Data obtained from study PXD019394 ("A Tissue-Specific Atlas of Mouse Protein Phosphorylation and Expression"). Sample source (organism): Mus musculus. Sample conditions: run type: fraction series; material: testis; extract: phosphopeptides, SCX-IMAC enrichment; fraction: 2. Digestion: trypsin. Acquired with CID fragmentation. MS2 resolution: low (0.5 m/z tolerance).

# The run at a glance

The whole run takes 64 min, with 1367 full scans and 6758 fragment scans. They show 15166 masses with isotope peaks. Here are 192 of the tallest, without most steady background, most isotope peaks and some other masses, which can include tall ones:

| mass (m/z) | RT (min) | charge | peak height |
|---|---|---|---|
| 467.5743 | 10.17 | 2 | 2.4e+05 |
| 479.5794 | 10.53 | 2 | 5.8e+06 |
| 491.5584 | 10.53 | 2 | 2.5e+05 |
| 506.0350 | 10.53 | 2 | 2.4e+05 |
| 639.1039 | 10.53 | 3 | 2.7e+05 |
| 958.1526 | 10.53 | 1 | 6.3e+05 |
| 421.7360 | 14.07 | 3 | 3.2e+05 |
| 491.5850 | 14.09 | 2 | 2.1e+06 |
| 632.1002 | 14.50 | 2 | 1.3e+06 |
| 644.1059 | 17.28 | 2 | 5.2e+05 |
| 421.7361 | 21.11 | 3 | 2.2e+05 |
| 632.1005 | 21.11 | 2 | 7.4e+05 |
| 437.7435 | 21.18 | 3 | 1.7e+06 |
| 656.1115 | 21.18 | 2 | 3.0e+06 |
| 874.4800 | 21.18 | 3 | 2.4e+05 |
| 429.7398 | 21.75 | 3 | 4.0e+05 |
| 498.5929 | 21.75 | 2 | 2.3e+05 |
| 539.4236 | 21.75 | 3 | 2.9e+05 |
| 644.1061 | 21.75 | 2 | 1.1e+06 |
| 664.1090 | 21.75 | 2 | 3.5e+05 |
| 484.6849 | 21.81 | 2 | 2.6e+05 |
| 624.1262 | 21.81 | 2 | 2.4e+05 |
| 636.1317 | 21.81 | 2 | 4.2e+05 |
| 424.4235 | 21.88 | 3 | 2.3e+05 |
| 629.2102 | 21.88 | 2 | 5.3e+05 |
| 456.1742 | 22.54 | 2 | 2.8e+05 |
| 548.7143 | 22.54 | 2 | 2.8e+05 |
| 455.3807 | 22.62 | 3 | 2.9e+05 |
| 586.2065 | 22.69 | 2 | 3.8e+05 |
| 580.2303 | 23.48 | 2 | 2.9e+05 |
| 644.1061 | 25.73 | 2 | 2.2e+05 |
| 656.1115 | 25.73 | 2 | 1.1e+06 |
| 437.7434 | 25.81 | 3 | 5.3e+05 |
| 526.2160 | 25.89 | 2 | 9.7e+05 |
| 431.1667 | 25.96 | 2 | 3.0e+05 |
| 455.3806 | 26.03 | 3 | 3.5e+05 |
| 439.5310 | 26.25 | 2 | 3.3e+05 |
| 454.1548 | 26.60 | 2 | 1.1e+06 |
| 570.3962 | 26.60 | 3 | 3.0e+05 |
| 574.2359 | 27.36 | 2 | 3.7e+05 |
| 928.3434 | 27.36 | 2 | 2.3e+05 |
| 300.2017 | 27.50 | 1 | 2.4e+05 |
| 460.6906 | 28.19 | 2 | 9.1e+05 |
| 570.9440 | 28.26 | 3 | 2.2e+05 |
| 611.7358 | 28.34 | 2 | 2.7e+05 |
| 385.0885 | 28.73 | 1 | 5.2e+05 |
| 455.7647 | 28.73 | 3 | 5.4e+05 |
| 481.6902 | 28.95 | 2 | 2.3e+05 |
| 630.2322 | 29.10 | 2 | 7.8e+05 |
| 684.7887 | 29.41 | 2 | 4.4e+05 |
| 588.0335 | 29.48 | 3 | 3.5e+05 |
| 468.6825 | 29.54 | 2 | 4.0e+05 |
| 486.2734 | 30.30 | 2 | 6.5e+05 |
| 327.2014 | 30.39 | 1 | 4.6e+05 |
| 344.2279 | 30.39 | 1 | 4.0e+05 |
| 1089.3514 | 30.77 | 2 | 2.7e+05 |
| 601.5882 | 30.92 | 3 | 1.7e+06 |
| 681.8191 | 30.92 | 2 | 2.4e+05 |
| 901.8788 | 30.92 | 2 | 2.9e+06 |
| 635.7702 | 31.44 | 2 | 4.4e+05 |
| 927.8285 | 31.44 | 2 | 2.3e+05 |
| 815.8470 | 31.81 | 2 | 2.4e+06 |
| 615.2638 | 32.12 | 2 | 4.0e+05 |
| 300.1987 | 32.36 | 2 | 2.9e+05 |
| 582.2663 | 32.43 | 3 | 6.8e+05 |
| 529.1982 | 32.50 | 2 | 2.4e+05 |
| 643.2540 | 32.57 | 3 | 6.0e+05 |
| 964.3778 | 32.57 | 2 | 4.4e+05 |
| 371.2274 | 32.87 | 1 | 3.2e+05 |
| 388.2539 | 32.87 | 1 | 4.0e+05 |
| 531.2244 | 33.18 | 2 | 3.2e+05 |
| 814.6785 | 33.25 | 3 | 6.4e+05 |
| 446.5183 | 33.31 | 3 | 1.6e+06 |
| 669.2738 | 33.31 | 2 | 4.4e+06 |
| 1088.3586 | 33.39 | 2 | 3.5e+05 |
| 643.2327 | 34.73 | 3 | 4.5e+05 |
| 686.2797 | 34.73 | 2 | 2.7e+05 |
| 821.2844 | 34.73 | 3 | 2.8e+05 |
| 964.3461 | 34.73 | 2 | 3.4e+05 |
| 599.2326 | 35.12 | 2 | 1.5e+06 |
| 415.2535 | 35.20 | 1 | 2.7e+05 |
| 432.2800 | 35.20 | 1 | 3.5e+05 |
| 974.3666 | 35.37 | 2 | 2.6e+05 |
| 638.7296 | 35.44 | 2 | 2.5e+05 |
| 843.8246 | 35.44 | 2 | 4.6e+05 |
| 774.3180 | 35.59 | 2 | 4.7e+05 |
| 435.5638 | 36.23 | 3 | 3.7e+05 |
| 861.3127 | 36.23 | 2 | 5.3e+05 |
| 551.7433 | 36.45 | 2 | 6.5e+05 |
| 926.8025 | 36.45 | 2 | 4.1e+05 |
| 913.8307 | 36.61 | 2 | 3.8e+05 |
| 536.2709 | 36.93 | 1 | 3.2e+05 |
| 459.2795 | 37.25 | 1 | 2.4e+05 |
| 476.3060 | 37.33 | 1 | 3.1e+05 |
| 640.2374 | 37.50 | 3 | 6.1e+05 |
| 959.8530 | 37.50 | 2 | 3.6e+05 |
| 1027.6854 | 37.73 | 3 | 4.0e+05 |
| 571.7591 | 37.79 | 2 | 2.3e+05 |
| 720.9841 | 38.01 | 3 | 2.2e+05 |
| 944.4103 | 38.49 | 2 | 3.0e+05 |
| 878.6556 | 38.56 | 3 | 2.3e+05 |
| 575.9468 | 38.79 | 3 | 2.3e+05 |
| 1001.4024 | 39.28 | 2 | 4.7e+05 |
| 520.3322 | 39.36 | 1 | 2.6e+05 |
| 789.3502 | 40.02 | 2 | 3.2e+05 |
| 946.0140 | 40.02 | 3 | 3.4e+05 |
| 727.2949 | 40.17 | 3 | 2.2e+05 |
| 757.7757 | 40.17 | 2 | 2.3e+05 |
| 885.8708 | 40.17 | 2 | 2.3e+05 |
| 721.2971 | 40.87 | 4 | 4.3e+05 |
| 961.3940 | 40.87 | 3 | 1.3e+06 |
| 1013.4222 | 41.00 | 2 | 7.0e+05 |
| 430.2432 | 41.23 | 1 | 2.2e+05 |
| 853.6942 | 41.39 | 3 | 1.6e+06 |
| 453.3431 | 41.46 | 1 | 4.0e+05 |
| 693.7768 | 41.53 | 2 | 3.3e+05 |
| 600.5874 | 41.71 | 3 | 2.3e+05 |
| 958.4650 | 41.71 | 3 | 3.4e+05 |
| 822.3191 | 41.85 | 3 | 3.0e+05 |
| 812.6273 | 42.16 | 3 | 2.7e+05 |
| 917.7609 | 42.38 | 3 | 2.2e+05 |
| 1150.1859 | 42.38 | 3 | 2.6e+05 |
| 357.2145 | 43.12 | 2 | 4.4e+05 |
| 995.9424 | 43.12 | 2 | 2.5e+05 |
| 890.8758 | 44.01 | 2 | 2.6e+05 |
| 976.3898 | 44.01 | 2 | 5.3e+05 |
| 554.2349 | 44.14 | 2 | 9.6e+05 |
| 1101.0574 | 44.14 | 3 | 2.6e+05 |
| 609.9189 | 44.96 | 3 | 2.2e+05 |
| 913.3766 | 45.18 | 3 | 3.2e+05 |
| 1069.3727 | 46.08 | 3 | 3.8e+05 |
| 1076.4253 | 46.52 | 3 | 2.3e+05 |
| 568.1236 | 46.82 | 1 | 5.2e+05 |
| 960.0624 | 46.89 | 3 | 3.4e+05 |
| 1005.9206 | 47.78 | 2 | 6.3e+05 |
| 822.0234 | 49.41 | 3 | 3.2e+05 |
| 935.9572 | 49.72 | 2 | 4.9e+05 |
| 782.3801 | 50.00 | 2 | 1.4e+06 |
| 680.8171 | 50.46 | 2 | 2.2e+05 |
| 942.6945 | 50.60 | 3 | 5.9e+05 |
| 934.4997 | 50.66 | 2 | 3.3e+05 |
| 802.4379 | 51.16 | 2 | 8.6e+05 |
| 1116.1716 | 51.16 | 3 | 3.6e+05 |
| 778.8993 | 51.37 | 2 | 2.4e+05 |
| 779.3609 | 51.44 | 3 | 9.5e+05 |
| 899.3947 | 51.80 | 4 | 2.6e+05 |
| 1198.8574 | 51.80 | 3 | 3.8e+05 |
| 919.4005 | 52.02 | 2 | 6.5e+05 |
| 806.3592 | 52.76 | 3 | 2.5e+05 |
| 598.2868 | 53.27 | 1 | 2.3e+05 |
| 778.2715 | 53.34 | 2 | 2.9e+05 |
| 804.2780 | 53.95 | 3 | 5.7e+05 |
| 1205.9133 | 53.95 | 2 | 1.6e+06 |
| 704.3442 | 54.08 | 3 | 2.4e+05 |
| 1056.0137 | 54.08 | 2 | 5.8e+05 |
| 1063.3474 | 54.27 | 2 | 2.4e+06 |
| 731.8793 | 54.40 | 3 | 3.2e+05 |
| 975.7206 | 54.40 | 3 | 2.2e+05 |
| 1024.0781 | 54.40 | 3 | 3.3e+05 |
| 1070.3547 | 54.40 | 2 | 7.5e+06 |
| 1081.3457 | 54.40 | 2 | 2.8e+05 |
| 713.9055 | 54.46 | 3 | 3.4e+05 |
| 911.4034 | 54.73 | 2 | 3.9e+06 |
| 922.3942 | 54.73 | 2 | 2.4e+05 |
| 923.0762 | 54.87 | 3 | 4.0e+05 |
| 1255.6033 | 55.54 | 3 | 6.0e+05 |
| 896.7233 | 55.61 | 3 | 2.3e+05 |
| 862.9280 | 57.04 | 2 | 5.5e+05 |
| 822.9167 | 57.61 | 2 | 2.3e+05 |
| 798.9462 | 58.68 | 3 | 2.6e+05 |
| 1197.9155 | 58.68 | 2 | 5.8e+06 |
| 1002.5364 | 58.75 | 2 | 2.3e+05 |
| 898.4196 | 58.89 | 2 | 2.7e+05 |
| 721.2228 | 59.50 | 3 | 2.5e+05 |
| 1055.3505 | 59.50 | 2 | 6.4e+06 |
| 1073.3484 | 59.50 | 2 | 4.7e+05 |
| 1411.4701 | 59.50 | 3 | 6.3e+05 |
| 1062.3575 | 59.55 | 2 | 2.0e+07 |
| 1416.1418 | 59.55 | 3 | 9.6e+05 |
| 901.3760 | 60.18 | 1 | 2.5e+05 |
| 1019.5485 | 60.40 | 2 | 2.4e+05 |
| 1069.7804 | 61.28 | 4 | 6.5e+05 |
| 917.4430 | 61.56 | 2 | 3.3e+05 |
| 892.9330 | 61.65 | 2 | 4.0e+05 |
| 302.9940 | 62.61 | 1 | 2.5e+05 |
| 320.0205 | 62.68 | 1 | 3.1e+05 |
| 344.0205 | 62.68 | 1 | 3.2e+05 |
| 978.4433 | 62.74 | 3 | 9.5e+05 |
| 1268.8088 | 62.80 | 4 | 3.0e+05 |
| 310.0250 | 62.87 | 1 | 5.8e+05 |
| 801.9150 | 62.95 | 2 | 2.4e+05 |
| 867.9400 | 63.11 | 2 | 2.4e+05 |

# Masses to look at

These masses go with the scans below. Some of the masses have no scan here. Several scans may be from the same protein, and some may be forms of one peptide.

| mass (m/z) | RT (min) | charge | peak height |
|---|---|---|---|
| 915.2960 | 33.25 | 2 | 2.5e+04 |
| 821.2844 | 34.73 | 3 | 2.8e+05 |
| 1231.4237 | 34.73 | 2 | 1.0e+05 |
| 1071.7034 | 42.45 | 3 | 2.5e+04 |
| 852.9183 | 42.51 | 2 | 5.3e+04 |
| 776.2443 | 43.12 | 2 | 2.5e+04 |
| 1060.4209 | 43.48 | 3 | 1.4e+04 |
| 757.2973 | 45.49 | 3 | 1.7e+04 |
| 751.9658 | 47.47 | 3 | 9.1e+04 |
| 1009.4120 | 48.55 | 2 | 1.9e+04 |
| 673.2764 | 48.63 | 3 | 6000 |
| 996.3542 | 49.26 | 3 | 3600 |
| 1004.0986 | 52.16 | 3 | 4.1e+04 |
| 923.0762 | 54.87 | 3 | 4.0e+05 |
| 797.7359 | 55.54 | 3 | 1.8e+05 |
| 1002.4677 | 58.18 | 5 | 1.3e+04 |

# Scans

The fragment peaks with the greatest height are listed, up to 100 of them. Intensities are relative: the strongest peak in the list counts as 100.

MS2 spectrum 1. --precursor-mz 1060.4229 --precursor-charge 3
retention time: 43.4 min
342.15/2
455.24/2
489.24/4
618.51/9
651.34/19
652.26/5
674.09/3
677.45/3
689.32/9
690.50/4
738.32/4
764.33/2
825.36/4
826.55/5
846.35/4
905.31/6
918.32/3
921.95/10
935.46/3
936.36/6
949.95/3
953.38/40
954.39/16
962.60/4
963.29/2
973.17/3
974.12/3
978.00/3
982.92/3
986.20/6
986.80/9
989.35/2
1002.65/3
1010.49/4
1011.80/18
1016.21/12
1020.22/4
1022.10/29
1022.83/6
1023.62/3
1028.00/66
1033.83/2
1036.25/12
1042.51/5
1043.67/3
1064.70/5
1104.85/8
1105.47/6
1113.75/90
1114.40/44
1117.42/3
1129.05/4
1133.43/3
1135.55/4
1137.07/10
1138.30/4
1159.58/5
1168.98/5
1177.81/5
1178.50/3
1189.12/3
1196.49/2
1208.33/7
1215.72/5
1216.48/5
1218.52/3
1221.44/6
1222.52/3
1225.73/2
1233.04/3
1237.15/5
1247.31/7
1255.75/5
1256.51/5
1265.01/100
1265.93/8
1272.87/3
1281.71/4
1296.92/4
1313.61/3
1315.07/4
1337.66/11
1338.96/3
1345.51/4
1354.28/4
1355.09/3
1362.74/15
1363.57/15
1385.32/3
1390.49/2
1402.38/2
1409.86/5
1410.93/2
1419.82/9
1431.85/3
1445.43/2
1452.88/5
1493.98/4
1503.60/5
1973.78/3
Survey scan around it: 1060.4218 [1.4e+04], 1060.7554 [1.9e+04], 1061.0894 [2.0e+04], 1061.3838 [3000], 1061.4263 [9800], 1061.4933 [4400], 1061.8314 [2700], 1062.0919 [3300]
Hits:
- LVELPVSSQPSAEDS[+79.9663]DT[+79.9663]EDDSEAEQGER (prob. 0.85)
- LVELPVSSQPSAEDS[+79.9663]DTEDDS[+79.9663]EAEQGER (prob. 0.10)
The peaks do not settle the modification site.
Source protein: E3 ubiquitin-protein ligase HERC2 (Herc2, Q4U2R1)
Fragment assignments, assuming the first: b3 at 342.15 | b4 at 455.24 | y4 at 489.24 | y5 at 618.51 | b6 at 651.34 | b6 M+1 at 652.26 | y6 at 689.32 | y6 M+1 at 690.50 | b7 at 738.32 | b8 at 825.36 | y8 at 905.31 | y15(2+) at 921.95 | b9-H2O at 935.46 | b9 at 953.38 | b9 M+1 at 954.39 | b18-H3PO4(2+) at 974.12 | y16(2+) at 986.80 | y18-H3PO4(2+) at 1016.21 | y17(2+) at 1022.10 | prec-H3PO4(3+) at 1028.00 | y19-H2O(2+) at 1104.85 | y19(2+) at 1113.75 | y10-H2O at 1117.42 | y10 at 1135.55 | y20(2+) at 1177.81 | y21(2+) at 1221.44 | y22(2+) at 1265.01 | b24-H3PO4(2+) at 1296.92 | b13 at 1337.66 | y24(2+) at 1362.74 | y25(2+) at 1419.82 | y12 at 1445.43

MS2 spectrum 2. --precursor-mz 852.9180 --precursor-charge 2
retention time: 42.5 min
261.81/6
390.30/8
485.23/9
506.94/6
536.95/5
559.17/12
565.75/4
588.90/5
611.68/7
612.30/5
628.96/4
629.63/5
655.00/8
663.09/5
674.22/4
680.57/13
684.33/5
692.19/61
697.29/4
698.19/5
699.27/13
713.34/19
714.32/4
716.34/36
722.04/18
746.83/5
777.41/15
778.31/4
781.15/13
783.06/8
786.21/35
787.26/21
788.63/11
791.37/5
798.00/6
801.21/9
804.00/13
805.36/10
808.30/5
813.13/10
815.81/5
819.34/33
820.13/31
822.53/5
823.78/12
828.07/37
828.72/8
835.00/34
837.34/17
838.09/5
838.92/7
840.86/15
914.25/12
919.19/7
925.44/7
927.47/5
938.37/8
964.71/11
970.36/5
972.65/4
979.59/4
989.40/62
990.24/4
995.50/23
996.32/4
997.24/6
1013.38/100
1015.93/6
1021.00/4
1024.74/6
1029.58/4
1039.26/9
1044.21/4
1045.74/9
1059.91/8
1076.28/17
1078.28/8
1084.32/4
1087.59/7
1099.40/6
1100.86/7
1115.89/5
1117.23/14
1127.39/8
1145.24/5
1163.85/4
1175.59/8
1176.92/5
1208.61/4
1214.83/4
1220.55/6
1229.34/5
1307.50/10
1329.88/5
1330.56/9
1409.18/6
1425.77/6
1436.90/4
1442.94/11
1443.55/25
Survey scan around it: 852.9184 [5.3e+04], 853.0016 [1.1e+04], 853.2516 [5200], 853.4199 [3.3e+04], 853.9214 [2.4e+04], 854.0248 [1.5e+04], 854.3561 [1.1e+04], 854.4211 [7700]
Hits:
- LGNLSGSSPTVSETLQD (prob. 0.99)
Source protein: ENTH domain containing 1 (Enthd1, E9Q1Z2)
Fragment assignments: y2 at 261.81 | b5 at 485.23 | b7-NH3 at 612.30 | y6-H2O at 674.22 | y6 at 692.19 | b8-H2O at 698.19 | b8-NH3 at 699.27 | b8 at 716.34 | y7 at 791.37 | b9 at 813.13 | b10 at 914.25 | y9 at 989.40 | y9 M+1 at 990.24 | b11-H2O at 995.50 | b11 at 1013.38 | y10 at 1076.28 | y12 at 1220.55 | b13 at 1229.34 | y13 at 1307.50 | b14 at 1330.56 | b15 at 1443.55

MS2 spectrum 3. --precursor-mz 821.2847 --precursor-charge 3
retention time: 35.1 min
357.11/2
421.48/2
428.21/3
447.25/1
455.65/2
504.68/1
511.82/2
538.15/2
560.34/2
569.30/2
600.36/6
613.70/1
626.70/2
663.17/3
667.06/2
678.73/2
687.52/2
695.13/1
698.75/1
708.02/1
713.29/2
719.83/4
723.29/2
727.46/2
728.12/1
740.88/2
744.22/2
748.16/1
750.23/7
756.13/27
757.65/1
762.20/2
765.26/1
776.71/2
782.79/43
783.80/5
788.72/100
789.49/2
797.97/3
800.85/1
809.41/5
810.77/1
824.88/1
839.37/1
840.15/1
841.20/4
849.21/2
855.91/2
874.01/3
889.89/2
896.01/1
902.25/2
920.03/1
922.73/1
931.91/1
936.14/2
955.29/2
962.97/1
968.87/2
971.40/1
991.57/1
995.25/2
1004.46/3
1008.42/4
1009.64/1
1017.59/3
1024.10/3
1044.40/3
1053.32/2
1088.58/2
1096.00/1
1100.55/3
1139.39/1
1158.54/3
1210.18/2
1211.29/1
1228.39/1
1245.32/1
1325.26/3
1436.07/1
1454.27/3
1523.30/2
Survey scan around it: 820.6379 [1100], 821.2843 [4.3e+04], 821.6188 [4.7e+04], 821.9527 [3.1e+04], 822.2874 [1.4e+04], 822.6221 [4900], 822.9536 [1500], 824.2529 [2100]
Hits:
- S[+79.9663]GS[+79.9663]EDEMKDADES[+79.9663]PGSGDAPLK (prob. 0.95)
Source protein: Calmegin (Clgn, P52194)
Fragment assignments: y3 at 357.11 | y4 at 428.21 | y10-H3PO4(2+) at 455.65 | y11(2+) at 569.30 | y12(2+) at 626.70 | b11(2+) at 663.17 | b12-H3PO4(2+) at 678.73 | y14(2+) at 719.83 | y8 at 744.22 | prec-H3PO4(3+) at 788.72 | b7-H3PO4 at 797.97 | b19-H3PO4(2+) at 1004.46 | y10 at 1008.42 | b18(2+) at 1017.59 | b8 at 1024.10 | b21(2+) at 1158.54 | b10 at 1210.18 | b10 M+1 at 1211.29 | b11 at 1325.26 | b12 at 1454.27 | b13-H3PO4 at 1523.30

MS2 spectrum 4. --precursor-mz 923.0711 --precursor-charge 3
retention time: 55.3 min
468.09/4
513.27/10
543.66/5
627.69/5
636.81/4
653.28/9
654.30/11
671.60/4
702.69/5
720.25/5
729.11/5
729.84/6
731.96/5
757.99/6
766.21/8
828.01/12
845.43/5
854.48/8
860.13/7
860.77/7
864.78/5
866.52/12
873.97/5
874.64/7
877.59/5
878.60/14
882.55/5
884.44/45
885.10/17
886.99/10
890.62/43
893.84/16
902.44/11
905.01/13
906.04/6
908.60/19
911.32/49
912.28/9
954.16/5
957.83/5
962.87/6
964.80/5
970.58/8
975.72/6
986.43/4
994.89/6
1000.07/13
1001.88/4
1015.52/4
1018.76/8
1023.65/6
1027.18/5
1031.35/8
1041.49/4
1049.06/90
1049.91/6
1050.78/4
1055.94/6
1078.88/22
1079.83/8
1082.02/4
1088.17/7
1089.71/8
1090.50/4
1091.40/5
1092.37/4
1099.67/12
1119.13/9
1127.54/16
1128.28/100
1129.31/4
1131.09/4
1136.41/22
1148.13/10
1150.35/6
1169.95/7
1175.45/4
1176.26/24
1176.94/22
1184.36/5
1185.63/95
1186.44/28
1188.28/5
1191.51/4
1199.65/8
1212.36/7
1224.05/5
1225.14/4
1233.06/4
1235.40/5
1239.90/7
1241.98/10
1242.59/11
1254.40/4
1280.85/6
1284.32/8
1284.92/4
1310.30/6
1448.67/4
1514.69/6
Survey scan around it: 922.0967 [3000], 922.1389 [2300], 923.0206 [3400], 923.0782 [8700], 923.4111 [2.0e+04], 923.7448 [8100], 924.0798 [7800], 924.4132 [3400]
Hits:
- GLNLDGTPALSTLGGFS[+79.9663]PASKPS[+79.9663]S[+79.9663]PR (prob. 0.40)
- GLNLDGTPALSTLGGFS[+79.9663]PAS[+79.9663]KPSS[+79.9663]PR (prob. 0.35)
- GLNLDGTPALSTLGGFS[+79.9663]PAS[+79.9663]KPS[+79.9663]SPR (prob. 0.10)
The peaks do not settle the modification site.
Source protein: Cyclin-L1 (Ccnl1, Q52KE7)
Fragment assignments, assuming the first: b5 at 513.27 | b7-H2O at 653.28 | b7-NH3 at 654.30 | y24(3+) at 866.52 | prec-H3PO4(3+) at 890.62 | y16(2+) at 908.60 | y19-H3PO4(2+) at 1000.07 | y19(2+) at 1049.06 | y20(2+) at 1099.67 | y21-H2O(2+) at 1119.13 | y21(2+) at 1128.28 | y22-H3PO4(2+) at 1136.41 | y22(2+) at 1185.63 | b24-H3PO4(2+) at 1199.65 | y10-H2O at 1235.40 | y23(2+) at 1241.98

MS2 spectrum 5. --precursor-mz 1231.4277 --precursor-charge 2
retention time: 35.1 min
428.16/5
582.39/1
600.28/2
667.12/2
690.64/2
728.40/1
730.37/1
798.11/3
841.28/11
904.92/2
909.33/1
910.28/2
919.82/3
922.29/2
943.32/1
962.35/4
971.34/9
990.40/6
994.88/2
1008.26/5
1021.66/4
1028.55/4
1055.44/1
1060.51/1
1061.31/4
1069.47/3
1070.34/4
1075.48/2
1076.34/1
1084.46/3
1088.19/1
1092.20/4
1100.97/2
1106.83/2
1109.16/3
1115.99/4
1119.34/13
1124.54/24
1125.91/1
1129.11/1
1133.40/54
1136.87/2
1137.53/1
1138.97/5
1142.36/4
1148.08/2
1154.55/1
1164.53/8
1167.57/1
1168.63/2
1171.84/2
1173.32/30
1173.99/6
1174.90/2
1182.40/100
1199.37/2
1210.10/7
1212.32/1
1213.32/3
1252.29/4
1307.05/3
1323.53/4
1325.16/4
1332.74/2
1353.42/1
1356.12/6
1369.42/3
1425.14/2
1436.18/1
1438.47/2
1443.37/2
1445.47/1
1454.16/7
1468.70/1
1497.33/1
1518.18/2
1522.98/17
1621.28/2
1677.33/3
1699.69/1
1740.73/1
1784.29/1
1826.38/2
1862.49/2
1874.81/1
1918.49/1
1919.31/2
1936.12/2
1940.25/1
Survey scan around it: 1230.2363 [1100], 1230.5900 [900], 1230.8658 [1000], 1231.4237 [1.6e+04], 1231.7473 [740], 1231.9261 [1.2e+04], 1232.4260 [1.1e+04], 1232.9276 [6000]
The same neutral mass as scan 3, at another charge and at about the same time. Shared peaks include that scan's b10, b11, b12, y4 and y10.
Hits:
- S[+79.9663]GS[+79.9663]EDEMKDADES[+79.9663]PGSGDAPLK (prob. 0.85)
Source protein: Calmegin (Clgn, P52194)
Fragment assignments: y4 at 428.16 | y6 at 600.28 | b6-H3PO4 at 667.12 | b7-H3PO4 at 798.11 | y9 at 841.28 | y10-H3PO4 at 910.28 | y18-H3PO4(2+) at 922.29 | y18(2+) at 971.34 | y10 at 1008.26 | y20-H3PO4(2+) at 1070.34 | b21-H3PO4(2+) at 1109.16 | y20(2+) or y11-H2O at 1119.34 | prec-H3PO4(2+) at 1182.40 | b10 at 1210.10 | y12 at 1252.29 | b11-H2O at 1307.05 | y13 at 1323.53 | b11 at 1325.16 | b12-H3PO4 at 1356.12 | b12 at 1454.16 | b13-H3PO4 at 1522.98 | b15-H3PO4 at 1677.33 | b16 at 1862.49

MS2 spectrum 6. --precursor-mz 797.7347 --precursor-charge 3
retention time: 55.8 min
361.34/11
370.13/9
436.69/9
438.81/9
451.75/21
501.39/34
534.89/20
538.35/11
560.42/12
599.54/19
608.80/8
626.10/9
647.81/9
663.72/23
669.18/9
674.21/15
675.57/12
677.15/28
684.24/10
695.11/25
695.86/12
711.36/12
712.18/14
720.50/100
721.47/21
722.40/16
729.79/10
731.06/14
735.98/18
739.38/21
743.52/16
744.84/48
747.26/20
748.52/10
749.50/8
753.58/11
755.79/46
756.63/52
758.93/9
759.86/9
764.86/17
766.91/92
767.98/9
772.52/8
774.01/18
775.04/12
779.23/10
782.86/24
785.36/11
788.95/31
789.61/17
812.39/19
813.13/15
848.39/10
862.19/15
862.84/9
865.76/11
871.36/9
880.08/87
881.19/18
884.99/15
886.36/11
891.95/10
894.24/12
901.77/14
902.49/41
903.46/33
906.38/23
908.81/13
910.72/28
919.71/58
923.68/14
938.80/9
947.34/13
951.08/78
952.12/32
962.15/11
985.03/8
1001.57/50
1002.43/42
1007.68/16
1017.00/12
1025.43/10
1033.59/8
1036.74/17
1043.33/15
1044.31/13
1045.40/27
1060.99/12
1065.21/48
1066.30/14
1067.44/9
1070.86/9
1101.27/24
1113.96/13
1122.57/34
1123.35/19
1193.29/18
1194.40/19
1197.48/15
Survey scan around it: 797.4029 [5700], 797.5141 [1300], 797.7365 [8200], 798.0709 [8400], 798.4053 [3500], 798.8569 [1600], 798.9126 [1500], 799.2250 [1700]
Hits:
- [+43.0058]-MESYDVIANQPVVIDNGSGVIK (prob. 0.70)
Source protein: Alpha-centractin (Actr1a, P61164), if the peptide is right
Fragment assignments: y10(2+) at 501.39 | y6 at 560.42 | y12(2+) at 599.54 | b5 at 669.18 | y7 at 674.21 | y14(2+) at 720.50 | y15(2+) at 755.79 | y8-NH3 at 772.52 | y16(2+) at 812.39 | y17(2+) at 862.19 | y9 at 902.49 | y18(2+) at 919.71 | y10 at 1001.57 | b19(2+) at 1017.00 | b10 at 1194.40 | y12 at 1197.48

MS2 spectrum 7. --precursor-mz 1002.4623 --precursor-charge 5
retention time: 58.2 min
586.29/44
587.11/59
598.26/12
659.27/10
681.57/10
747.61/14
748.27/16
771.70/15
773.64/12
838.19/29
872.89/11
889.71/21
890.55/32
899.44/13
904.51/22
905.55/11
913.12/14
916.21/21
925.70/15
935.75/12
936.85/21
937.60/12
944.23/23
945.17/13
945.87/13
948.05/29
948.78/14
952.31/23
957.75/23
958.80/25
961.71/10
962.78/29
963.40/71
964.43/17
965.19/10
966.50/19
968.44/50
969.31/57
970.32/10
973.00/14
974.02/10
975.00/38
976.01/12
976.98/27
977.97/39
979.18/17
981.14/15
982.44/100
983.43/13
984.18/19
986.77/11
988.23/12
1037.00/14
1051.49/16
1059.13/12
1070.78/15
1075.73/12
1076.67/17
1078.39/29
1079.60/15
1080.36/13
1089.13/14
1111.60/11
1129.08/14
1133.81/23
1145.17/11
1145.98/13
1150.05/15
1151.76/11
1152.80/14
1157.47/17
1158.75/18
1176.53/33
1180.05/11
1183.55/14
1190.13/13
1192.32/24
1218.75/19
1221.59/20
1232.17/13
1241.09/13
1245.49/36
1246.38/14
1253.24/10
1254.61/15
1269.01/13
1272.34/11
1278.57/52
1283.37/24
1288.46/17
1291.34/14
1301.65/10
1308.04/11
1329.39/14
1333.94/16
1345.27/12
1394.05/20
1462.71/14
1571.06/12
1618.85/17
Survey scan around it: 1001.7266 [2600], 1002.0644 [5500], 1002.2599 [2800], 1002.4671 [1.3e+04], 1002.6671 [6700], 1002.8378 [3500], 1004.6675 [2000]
Hits: unknown

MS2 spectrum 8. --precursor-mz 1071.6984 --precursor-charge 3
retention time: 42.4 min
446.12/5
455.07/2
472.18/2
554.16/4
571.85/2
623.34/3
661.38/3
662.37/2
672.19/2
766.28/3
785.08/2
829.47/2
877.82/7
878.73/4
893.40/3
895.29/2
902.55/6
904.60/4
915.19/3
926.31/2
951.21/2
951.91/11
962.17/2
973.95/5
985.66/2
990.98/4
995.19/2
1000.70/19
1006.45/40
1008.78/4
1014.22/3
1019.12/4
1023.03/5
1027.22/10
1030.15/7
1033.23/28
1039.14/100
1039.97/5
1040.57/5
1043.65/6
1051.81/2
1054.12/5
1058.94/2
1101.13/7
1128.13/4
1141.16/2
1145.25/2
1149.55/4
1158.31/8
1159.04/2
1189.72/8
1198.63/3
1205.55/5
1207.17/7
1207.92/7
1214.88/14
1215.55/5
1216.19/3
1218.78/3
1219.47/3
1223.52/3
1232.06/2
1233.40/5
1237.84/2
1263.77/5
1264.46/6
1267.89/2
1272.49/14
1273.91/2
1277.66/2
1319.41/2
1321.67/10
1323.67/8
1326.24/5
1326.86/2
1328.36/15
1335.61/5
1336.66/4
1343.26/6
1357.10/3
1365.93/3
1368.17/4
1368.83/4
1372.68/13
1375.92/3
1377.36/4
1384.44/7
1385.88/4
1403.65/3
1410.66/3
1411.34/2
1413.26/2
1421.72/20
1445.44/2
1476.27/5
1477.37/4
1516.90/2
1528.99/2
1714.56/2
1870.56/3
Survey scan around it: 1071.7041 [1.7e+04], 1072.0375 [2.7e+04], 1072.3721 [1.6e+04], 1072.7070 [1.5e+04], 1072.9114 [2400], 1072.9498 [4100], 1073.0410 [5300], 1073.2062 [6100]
Hits:
- DGAQAEDLDDS[+79.9663]DFS[+79.9663]EDS[+79.9663]FSHGSSQPAMK (prob. 0.60)
- DGAQAEDLDDS[+79.9663]DFS[+79.9663]EDSFS[+79.9663]HGSSQPAMK (prob. 0.20)
- DGAQAEDLDDS[+79.9663]DFS[+79.9663]EDSFSHGS[+79.9663]SQPAMK (prob. 0.10)
The peaks do not settle the modification site.
Source protein: Kinesin-like protein KIF24 (Kif24, Q6NWW5)
Fragment assignments, assuming the first: y4 at 446.12 | y12-H3PO4(2+) at 623.34 | y6 at 661.38 | y15(2+) at 877.82 | y16-H3PO4(2+) at 902.55 | y17-NH3(2+) or y27-H3PO4(3+) at 1000.70 | prec-H3PO4(3+) at 1039.14 | y20-H3PO4(2+) at 1158.31 | y21-H3PO4(2+) at 1214.88 | b21(2+) at 1233.40 | y22-H3PO4(2+) at 1272.49 | y22(2+) at 1321.67 | b24-H3PO4(2+) at 1335.61 | y24-H3PO4(2+) at 1372.68 | y24(2+) at 1421.72 | b16 at 1870.56

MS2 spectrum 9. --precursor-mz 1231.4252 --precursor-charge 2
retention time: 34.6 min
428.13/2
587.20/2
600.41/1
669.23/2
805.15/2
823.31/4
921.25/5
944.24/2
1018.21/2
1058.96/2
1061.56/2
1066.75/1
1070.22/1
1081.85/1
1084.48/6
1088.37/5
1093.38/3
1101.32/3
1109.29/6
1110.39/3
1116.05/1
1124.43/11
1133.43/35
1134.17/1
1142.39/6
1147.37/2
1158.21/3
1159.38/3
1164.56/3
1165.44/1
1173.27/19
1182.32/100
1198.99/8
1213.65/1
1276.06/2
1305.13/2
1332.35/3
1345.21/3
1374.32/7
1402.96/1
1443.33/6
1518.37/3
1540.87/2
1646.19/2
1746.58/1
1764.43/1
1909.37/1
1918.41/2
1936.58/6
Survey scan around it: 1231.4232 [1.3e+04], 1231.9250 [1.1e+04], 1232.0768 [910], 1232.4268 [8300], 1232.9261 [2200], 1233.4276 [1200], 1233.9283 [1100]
Hits:
- SGS[+79.9663]EDEMKDADES[+79.9663]PGS[+79.9663]GDAPLK (prob. 0.65)
Source protein: Calmegin (Clgn, P52194), if the peptide is right
Fragment assignments: y4 at 428.13 | b6-H3PO4 at 587.20 | y7-H3PO4 at 669.23 | y9-H3PO4 at 823.31 | y9 at 921.25 | y10 at 1088.37 | b21-H3PO4(2+) at 1109.29 | b11-H3PO4 at 1147.37 | b21(2+) at 1158.21 | y20(2+) at 1159.38 | prec-H3PO4(2+) at 1182.32 | y12 at 1332.35 | b12 at 1374.32 | b13-H3PO4 at 1443.33 | y14 at 1518.37 | b16-H3PO4 at 1764.43 | b18-H3PO4 at 1936.58

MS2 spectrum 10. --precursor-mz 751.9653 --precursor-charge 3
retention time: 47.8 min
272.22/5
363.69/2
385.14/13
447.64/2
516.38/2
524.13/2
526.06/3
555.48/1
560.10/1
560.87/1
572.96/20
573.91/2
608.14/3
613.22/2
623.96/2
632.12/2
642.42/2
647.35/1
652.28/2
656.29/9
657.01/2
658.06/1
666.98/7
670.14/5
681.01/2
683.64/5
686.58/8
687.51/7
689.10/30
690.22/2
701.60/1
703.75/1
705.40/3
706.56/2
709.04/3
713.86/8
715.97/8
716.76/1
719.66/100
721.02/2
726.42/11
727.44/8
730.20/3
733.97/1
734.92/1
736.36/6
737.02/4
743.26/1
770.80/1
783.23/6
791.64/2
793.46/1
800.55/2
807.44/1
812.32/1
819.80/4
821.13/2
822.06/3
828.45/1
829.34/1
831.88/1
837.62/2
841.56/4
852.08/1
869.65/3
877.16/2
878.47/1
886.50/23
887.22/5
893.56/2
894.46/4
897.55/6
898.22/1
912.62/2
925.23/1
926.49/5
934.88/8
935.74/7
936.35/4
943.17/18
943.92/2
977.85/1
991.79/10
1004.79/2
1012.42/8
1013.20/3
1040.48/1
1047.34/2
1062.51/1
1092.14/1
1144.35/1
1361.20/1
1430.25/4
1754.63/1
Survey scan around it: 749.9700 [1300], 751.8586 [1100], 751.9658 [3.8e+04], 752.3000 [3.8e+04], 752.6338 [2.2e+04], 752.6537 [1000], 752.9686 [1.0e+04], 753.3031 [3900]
Hits:
- RS[+79.9663]SDSGLC[+57.0215]S[+79.9663]PPGS[+79.9663]PLMLPR (prob. 0.45)
- RSS[+79.9663]DSGLC[+57.0215]S[+79.9663]PPGS[+79.9663]PLMLPR (prob. 0.40)
- RSSDS[+79.9663]GLC[+57.0215]S[+79.9663]PPGS[+79.9663]PLMLPR (prob. 0.10)
The peaks do not settle the modification site.
Source protein: Mitogen-activated protein kinase kinase kinase 21 (Map3k21, Q8VDG6)
Fragment assignments, assuming the first: y2 at 272.22 | y6(2+) at 363.69 | y3 at 385.14 | y4 at 516.38 | b4 at 526.06 | y10(2+) at 572.96 | b5 at 613.22 | b12-H3PO4(2+) at 632.12 | b6-H2O at 652.28 | y11(2+) at 656.29 | b6 at 670.14 | b13-H3PO4(2+) at 715.97 | prec-H3PO4(3+) at 719.66 | y6 at 726.42 | y12(2+) at 736.36 | b7 at 783.23 | b15(2+) at 869.65 | b16-H3PO4(2+) at 886.50 | b8 or b17-H3PO4(2+) at 943.17 | b17(2+) or b18-H3PO4(2+) at 991.79 | b9-H3PO4 at 1012.42

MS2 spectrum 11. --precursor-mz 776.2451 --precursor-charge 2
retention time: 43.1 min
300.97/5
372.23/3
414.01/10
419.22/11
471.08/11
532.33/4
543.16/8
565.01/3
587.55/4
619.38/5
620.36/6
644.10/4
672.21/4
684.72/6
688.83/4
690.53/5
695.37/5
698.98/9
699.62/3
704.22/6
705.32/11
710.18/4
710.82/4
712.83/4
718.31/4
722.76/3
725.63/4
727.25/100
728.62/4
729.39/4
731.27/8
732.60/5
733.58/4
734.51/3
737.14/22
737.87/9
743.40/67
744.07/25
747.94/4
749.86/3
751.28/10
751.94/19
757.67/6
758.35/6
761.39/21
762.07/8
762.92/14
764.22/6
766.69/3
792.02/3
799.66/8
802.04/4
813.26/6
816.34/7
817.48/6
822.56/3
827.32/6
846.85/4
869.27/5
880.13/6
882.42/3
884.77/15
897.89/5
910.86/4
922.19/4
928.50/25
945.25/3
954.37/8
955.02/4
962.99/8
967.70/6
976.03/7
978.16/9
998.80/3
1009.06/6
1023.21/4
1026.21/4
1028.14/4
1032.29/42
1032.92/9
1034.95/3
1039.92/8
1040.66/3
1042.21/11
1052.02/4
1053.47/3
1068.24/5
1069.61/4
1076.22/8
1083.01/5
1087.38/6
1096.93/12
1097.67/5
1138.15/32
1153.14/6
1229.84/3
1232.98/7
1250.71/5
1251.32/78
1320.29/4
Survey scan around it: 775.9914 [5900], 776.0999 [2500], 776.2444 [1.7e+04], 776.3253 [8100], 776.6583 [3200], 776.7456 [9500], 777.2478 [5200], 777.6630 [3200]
Hits:
- SAYFS[+79.9663]DEEELS[+79.9663]D (prob. 0.65)
- S[+79.9663]AYFSDEEELS[+79.9663]D (prob. 0.30)
The peaks do not settle the modification site.
Source protein: Zinc finger CCHC-type and RNA-binding motif-containing protein 1 (Zcrb1, Q9CZ96)
Fragment assignments, assuming the first: y2 at 300.97 | y3 at 414.01 | y4 at 543.16 | y5 at 672.21 | prec-H3PO4(2+) at 727.25 | b6 at 751.28 | b7 at 880.13 | b9 at 1138.15 | b10 at 1251.32 | b11-H3PO4 at 1320.29

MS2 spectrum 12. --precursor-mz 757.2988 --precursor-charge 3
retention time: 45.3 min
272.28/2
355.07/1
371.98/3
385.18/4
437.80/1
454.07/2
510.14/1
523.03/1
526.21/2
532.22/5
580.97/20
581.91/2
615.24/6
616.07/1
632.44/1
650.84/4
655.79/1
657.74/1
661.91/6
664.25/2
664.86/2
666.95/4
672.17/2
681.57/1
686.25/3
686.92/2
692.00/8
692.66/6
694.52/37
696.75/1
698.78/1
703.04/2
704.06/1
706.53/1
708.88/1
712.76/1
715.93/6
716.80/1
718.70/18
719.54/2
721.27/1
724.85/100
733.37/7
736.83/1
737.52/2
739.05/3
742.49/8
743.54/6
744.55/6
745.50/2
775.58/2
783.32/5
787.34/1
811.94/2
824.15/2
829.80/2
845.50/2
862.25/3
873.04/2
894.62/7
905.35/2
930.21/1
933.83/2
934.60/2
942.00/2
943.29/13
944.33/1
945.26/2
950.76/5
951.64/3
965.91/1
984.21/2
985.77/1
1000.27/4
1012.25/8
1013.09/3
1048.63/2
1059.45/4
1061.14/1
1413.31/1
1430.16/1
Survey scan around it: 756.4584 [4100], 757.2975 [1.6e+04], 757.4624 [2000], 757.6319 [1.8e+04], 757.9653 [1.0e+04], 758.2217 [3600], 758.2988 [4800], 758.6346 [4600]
Hits:
- RS[+79.9663]SDSGLC[+57.0215]S[+79.9663]PPGS[+79.9663]PLM[+15.9949]LPR (prob. 0.50)
- RSS[+79.9663]DSGLC[+57.0215]S[+79.9663]PPGS[+79.9663]PLM[+15.9949]LPR (prob. 0.35)
- RSSDS[+79.9663]GLC[+57.0215]S[+79.9663]PPGS[+79.9663]PLM[+15.9949]LPR (prob. 0.05)
The peaks do not settle the modification site.
Source protein: Mitogen-activated protein kinase kinase kinase 21 (Map3k21, Q8VDG6)
Fragment assignments, assuming the first: y2 at 272.28 | y3 at 385.18 | y10(2+) at 580.97 | y11-H3PO4(2+) at 615.24 | b13-H3PO4(2+) at 715.93 | prec-H3PO4(3+) at 724.85 | y6 at 742.49 | y12(2+) at 744.55 | b7 at 783.32 | b16-H3PO4(2+) at 894.62 | b8 or b16(2+) at 943.29 | b17-H3PO4(2+) at 950.76 | b9-H3PO4 at 1012.25 | b9-H3PO4 M+1 at 1013.09

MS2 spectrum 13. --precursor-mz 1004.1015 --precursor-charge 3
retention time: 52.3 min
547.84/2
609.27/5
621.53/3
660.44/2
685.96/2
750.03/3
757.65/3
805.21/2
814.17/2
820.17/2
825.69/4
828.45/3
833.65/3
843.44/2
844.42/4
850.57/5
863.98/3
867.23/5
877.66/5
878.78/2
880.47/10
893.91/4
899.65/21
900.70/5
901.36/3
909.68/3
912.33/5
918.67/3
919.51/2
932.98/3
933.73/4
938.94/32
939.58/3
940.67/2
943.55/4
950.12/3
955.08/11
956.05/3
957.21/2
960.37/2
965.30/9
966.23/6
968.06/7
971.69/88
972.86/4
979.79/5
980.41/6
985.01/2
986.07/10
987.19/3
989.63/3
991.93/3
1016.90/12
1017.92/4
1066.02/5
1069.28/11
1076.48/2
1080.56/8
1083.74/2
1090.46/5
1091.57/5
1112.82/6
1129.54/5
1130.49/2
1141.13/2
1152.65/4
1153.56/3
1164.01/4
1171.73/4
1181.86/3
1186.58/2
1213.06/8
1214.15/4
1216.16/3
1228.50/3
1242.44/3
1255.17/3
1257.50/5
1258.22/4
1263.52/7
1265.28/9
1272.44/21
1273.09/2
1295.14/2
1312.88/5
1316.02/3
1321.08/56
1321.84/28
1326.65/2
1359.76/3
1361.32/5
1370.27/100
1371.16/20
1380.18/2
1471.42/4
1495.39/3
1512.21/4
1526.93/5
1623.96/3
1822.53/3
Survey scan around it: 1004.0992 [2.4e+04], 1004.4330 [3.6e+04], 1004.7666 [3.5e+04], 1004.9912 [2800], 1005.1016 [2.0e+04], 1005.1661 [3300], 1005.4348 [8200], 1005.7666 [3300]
Hits:
- S[+79.9663]FS[+79.9663]PKS[+79.9663]PLELGEKLS[+79.9663]PLPGGPGAGDPR (prob. 0.95)
Source protein: NGFI-A-binding protein 2 (Nab2, Q61127)
Fragment assignments: b5-H3PO4 at 609.27 | b14-H3PO4(2+) at 828.45 | y10 at 880.47 | y18(2+) or y25(3+) at 899.65 | y19-H2O(2+) at 955.08 | b16-H3PO4(2+) at 960.37 | prec-H3PO4(3+) at 971.69 | b8-H3PO4 at 986.07 | b8-H3PO4 M+1 at 987.19 | b17-H3PO4(2+) at 1016.90 | y21(2+) at 1069.28 | y12 at 1090.46 | b9 at 1213.06 | b9 M+1 at 1214.15 | b10-H3PO4 at 1228.50 | y13 at 1257.50 | b24-H3PO4(2+) at 1263.52 | y24(2+) at 1265.28 | y14-H3PO4 at 1272.44 | b25-H3PO4(2+) at 1321.08 | b25(2+) at 1370.27

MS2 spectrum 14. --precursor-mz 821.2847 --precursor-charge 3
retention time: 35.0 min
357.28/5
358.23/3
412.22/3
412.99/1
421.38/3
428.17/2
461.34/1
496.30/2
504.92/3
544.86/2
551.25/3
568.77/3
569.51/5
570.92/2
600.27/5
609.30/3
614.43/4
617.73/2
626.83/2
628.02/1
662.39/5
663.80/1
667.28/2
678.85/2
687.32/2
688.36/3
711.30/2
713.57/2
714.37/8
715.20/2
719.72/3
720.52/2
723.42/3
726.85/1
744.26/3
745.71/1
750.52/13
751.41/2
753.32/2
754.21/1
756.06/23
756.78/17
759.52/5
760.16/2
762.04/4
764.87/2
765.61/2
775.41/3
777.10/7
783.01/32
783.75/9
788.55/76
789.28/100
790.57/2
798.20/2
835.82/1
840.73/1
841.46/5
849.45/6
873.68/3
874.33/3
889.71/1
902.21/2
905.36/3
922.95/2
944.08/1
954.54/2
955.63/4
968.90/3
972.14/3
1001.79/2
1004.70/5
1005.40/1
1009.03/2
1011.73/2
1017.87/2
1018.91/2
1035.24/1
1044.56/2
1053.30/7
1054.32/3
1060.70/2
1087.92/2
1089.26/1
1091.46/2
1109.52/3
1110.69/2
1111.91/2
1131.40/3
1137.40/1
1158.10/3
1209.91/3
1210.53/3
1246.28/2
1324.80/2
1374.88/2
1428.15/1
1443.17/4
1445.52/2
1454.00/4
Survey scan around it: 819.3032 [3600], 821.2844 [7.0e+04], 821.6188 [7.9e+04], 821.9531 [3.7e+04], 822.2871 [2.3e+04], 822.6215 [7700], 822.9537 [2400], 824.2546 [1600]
Hits: unidentified

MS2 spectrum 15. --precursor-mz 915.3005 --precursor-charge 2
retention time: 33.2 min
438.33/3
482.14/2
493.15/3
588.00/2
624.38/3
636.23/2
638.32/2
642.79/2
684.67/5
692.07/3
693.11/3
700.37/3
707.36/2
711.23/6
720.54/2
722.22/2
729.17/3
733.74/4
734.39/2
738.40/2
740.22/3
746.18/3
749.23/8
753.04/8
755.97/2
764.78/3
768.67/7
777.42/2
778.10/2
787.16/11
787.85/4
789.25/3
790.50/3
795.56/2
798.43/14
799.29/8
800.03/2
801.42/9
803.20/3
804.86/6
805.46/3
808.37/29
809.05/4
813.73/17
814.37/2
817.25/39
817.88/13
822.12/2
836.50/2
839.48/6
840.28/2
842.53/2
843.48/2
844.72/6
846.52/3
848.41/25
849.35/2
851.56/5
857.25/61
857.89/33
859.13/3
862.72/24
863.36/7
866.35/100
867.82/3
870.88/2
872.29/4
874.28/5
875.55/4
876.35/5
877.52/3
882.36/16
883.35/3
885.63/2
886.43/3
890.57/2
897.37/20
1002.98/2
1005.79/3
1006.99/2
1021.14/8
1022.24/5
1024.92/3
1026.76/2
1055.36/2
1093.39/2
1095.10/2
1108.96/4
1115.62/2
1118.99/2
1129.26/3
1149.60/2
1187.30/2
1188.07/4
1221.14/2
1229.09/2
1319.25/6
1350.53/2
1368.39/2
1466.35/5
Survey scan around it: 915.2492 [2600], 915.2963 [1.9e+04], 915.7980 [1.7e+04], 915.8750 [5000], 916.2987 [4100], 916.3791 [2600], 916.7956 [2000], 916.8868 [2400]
Hits:
- ASS[+79.9663]RRS[+79.9663]S[+79.9663]FSMEEES (prob. 0.45)
- AS[+79.9663]SRRS[+79.9663]S[+79.9663]FSMEEES (prob. 0.10)
- ASS[+79.9663]RRS[+79.9663]SFS[+79.9663]MEEES (prob. 0.10)
The peaks do not settle the modification site.
Source protein: Transcription factor E3 (Tfe3, Q64092), if the peptide is right
Fragment assignments, assuming the first: b12-H3PO4(2+) at 749.23 | y11(2+) at 753.04 | y12-H3PO4(2+) or b6-H2O at 787.16 | b6-NH3 at 787.85 | b12(2+) at 798.43 | b6 at 804.86 | b13-H3PO4(2+) at 813.73 | y7 at 857.89 | b13(2+) at 862.72 | prec-H3PO4(2+) at 866.35 | b8-H3PO4 at 1021.14 | b8-H3PO4 M+1 at 1022.24 | y8 at 1024.92 | b8 at 1118.99 | b9-H2O at 1188.07

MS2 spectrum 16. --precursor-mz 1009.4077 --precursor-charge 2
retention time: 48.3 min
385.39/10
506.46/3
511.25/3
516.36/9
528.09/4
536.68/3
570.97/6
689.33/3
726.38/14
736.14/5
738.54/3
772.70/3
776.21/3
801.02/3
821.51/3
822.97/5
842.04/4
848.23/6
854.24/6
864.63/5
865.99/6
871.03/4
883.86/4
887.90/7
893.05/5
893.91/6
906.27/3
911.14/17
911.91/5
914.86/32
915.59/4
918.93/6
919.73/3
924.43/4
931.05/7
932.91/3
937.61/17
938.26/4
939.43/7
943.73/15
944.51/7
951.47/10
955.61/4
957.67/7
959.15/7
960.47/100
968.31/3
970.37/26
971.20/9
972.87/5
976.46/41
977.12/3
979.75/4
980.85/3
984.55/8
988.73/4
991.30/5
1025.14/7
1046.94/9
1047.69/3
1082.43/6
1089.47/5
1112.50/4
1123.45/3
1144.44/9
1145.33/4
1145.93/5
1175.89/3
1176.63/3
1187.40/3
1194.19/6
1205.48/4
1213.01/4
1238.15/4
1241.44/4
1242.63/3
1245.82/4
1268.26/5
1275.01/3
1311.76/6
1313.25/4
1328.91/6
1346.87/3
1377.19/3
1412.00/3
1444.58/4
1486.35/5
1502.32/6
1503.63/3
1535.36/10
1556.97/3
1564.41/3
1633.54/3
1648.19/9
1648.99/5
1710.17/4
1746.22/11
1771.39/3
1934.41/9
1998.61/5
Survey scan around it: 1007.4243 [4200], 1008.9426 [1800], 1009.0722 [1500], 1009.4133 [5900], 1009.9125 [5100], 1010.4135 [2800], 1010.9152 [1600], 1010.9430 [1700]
Hits:
- SSDSGLC[+57.0215]S[+79.9663]PPGS[+79.9663]PLMLPR (prob. 0.95)
Source protein: Mitogen-activated protein kinase kinase kinase 21 (Map3k21, Q8VDG6)
Fragment assignments: y3 at 385.39 | y4 at 516.36 | b7-H2O at 689.33 | y6 at 726.38 | b8-H3PO4 at 776.21 | prec-H3PO4(2+) at 960.47 | b10-H3PO4 at 970.37 | y10 at 1144.44 | y10 M+1 at 1145.33 | b12-H3PO4 at 1194.19 | b14 at 1502.32 | b15-H3PO4 at 1535.36 | b15 at 1633.54

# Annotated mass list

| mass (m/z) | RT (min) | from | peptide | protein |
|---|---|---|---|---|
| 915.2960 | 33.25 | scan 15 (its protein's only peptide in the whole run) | ASS[+79.9663]RRS[+79.9663]S[+79.9663]FSMEEES (only a guess) | Tfe3, if the peptide is right (rests on one peptide) |
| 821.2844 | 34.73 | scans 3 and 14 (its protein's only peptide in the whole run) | S[+79.9663]GS[+79.9663]EDEMKDADES[+79.9663]PGSGDAPLK | Clgn (rests on one peptide) |
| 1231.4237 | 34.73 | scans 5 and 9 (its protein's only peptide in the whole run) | S[+79.9663]GS[+79.9663]EDEMKDADES[+79.9663]PGSGDAPLK | Clgn (rests on one peptide) |
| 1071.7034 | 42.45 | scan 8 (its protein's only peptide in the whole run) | DGAQAEDLDDS[+79.9663]DFS[+79.9663]EDS[+79.9663]FSHGSSQPAMK (site uncertain) | Kif24 (rests on one peptide) |
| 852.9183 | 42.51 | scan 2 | LGNLSGSSPTVSETLQD | Enthd1 |
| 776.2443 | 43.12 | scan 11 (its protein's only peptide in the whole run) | SAYFS[+79.9663]DEEELS[+79.9663]D (site uncertain) | Zcrb1 (rests on one peptide) |
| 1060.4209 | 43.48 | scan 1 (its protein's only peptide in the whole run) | LVELPVSSQPSAEDS[+79.9663]DT[+79.9663]EDDSEAEQGER (site uncertain) | Herc2 (rests on one peptide) |
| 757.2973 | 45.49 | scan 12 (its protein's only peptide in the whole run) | RS[+79.9663]SDSGLC[+57.0215]S[+79.9663]PPGS[+79.9663]PLM[+15.9949]LPR (site uncertain) | Map3k21 (rests on one peptide) |
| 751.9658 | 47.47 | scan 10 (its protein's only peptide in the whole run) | RS[+79.9663]SDSGLC[+57.0215]S[+79.9663]PPGS[+79.9663]PLMLPR (site uncertain) | Map3k21 (rests on one peptide) |
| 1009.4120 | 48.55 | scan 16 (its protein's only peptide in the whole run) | SSDSGLC[+57.0215]S[+79.9663]PPGS[+79.9663]PLMLPR | Map3k21 (rests on one peptide) |
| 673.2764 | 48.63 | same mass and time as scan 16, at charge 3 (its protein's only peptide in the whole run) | SSDSGLC[+57.0215]S[+79.9663]PPGS[+79.9663]PLMLPR | Map3k21 (rests on one peptide) |
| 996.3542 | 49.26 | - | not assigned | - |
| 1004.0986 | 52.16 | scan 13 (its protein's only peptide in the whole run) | S[+79.9663]FS[+79.9663]PKS[+79.9663]PLELGEKLS[+79.9663]PLPGGPGAGDPR | Nab2 (rests on one peptide) |
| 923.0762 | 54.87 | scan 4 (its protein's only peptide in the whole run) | GLNLDGTPALSTLGGFS[+79.9663]PASKPS[+79.9663]S[+79.9663]PR (site uncertain) | Ccnl1 (rests on one peptide) |
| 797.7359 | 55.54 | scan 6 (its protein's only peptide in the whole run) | [+43.0058]-MESYDVIANQPVVIDNGSGVIK (uncertain) | Actr1a, if the peptide is right (rests on one peptide) |
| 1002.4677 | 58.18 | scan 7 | not assigned | - |

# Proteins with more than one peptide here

- Scans 10, 12 and 16: 2 peptides of Mitogen-activated protein kinase kinase kinase 21 (Map3k21, Q8VDG6). These scans cover residues 519-537 of its 1002 residues.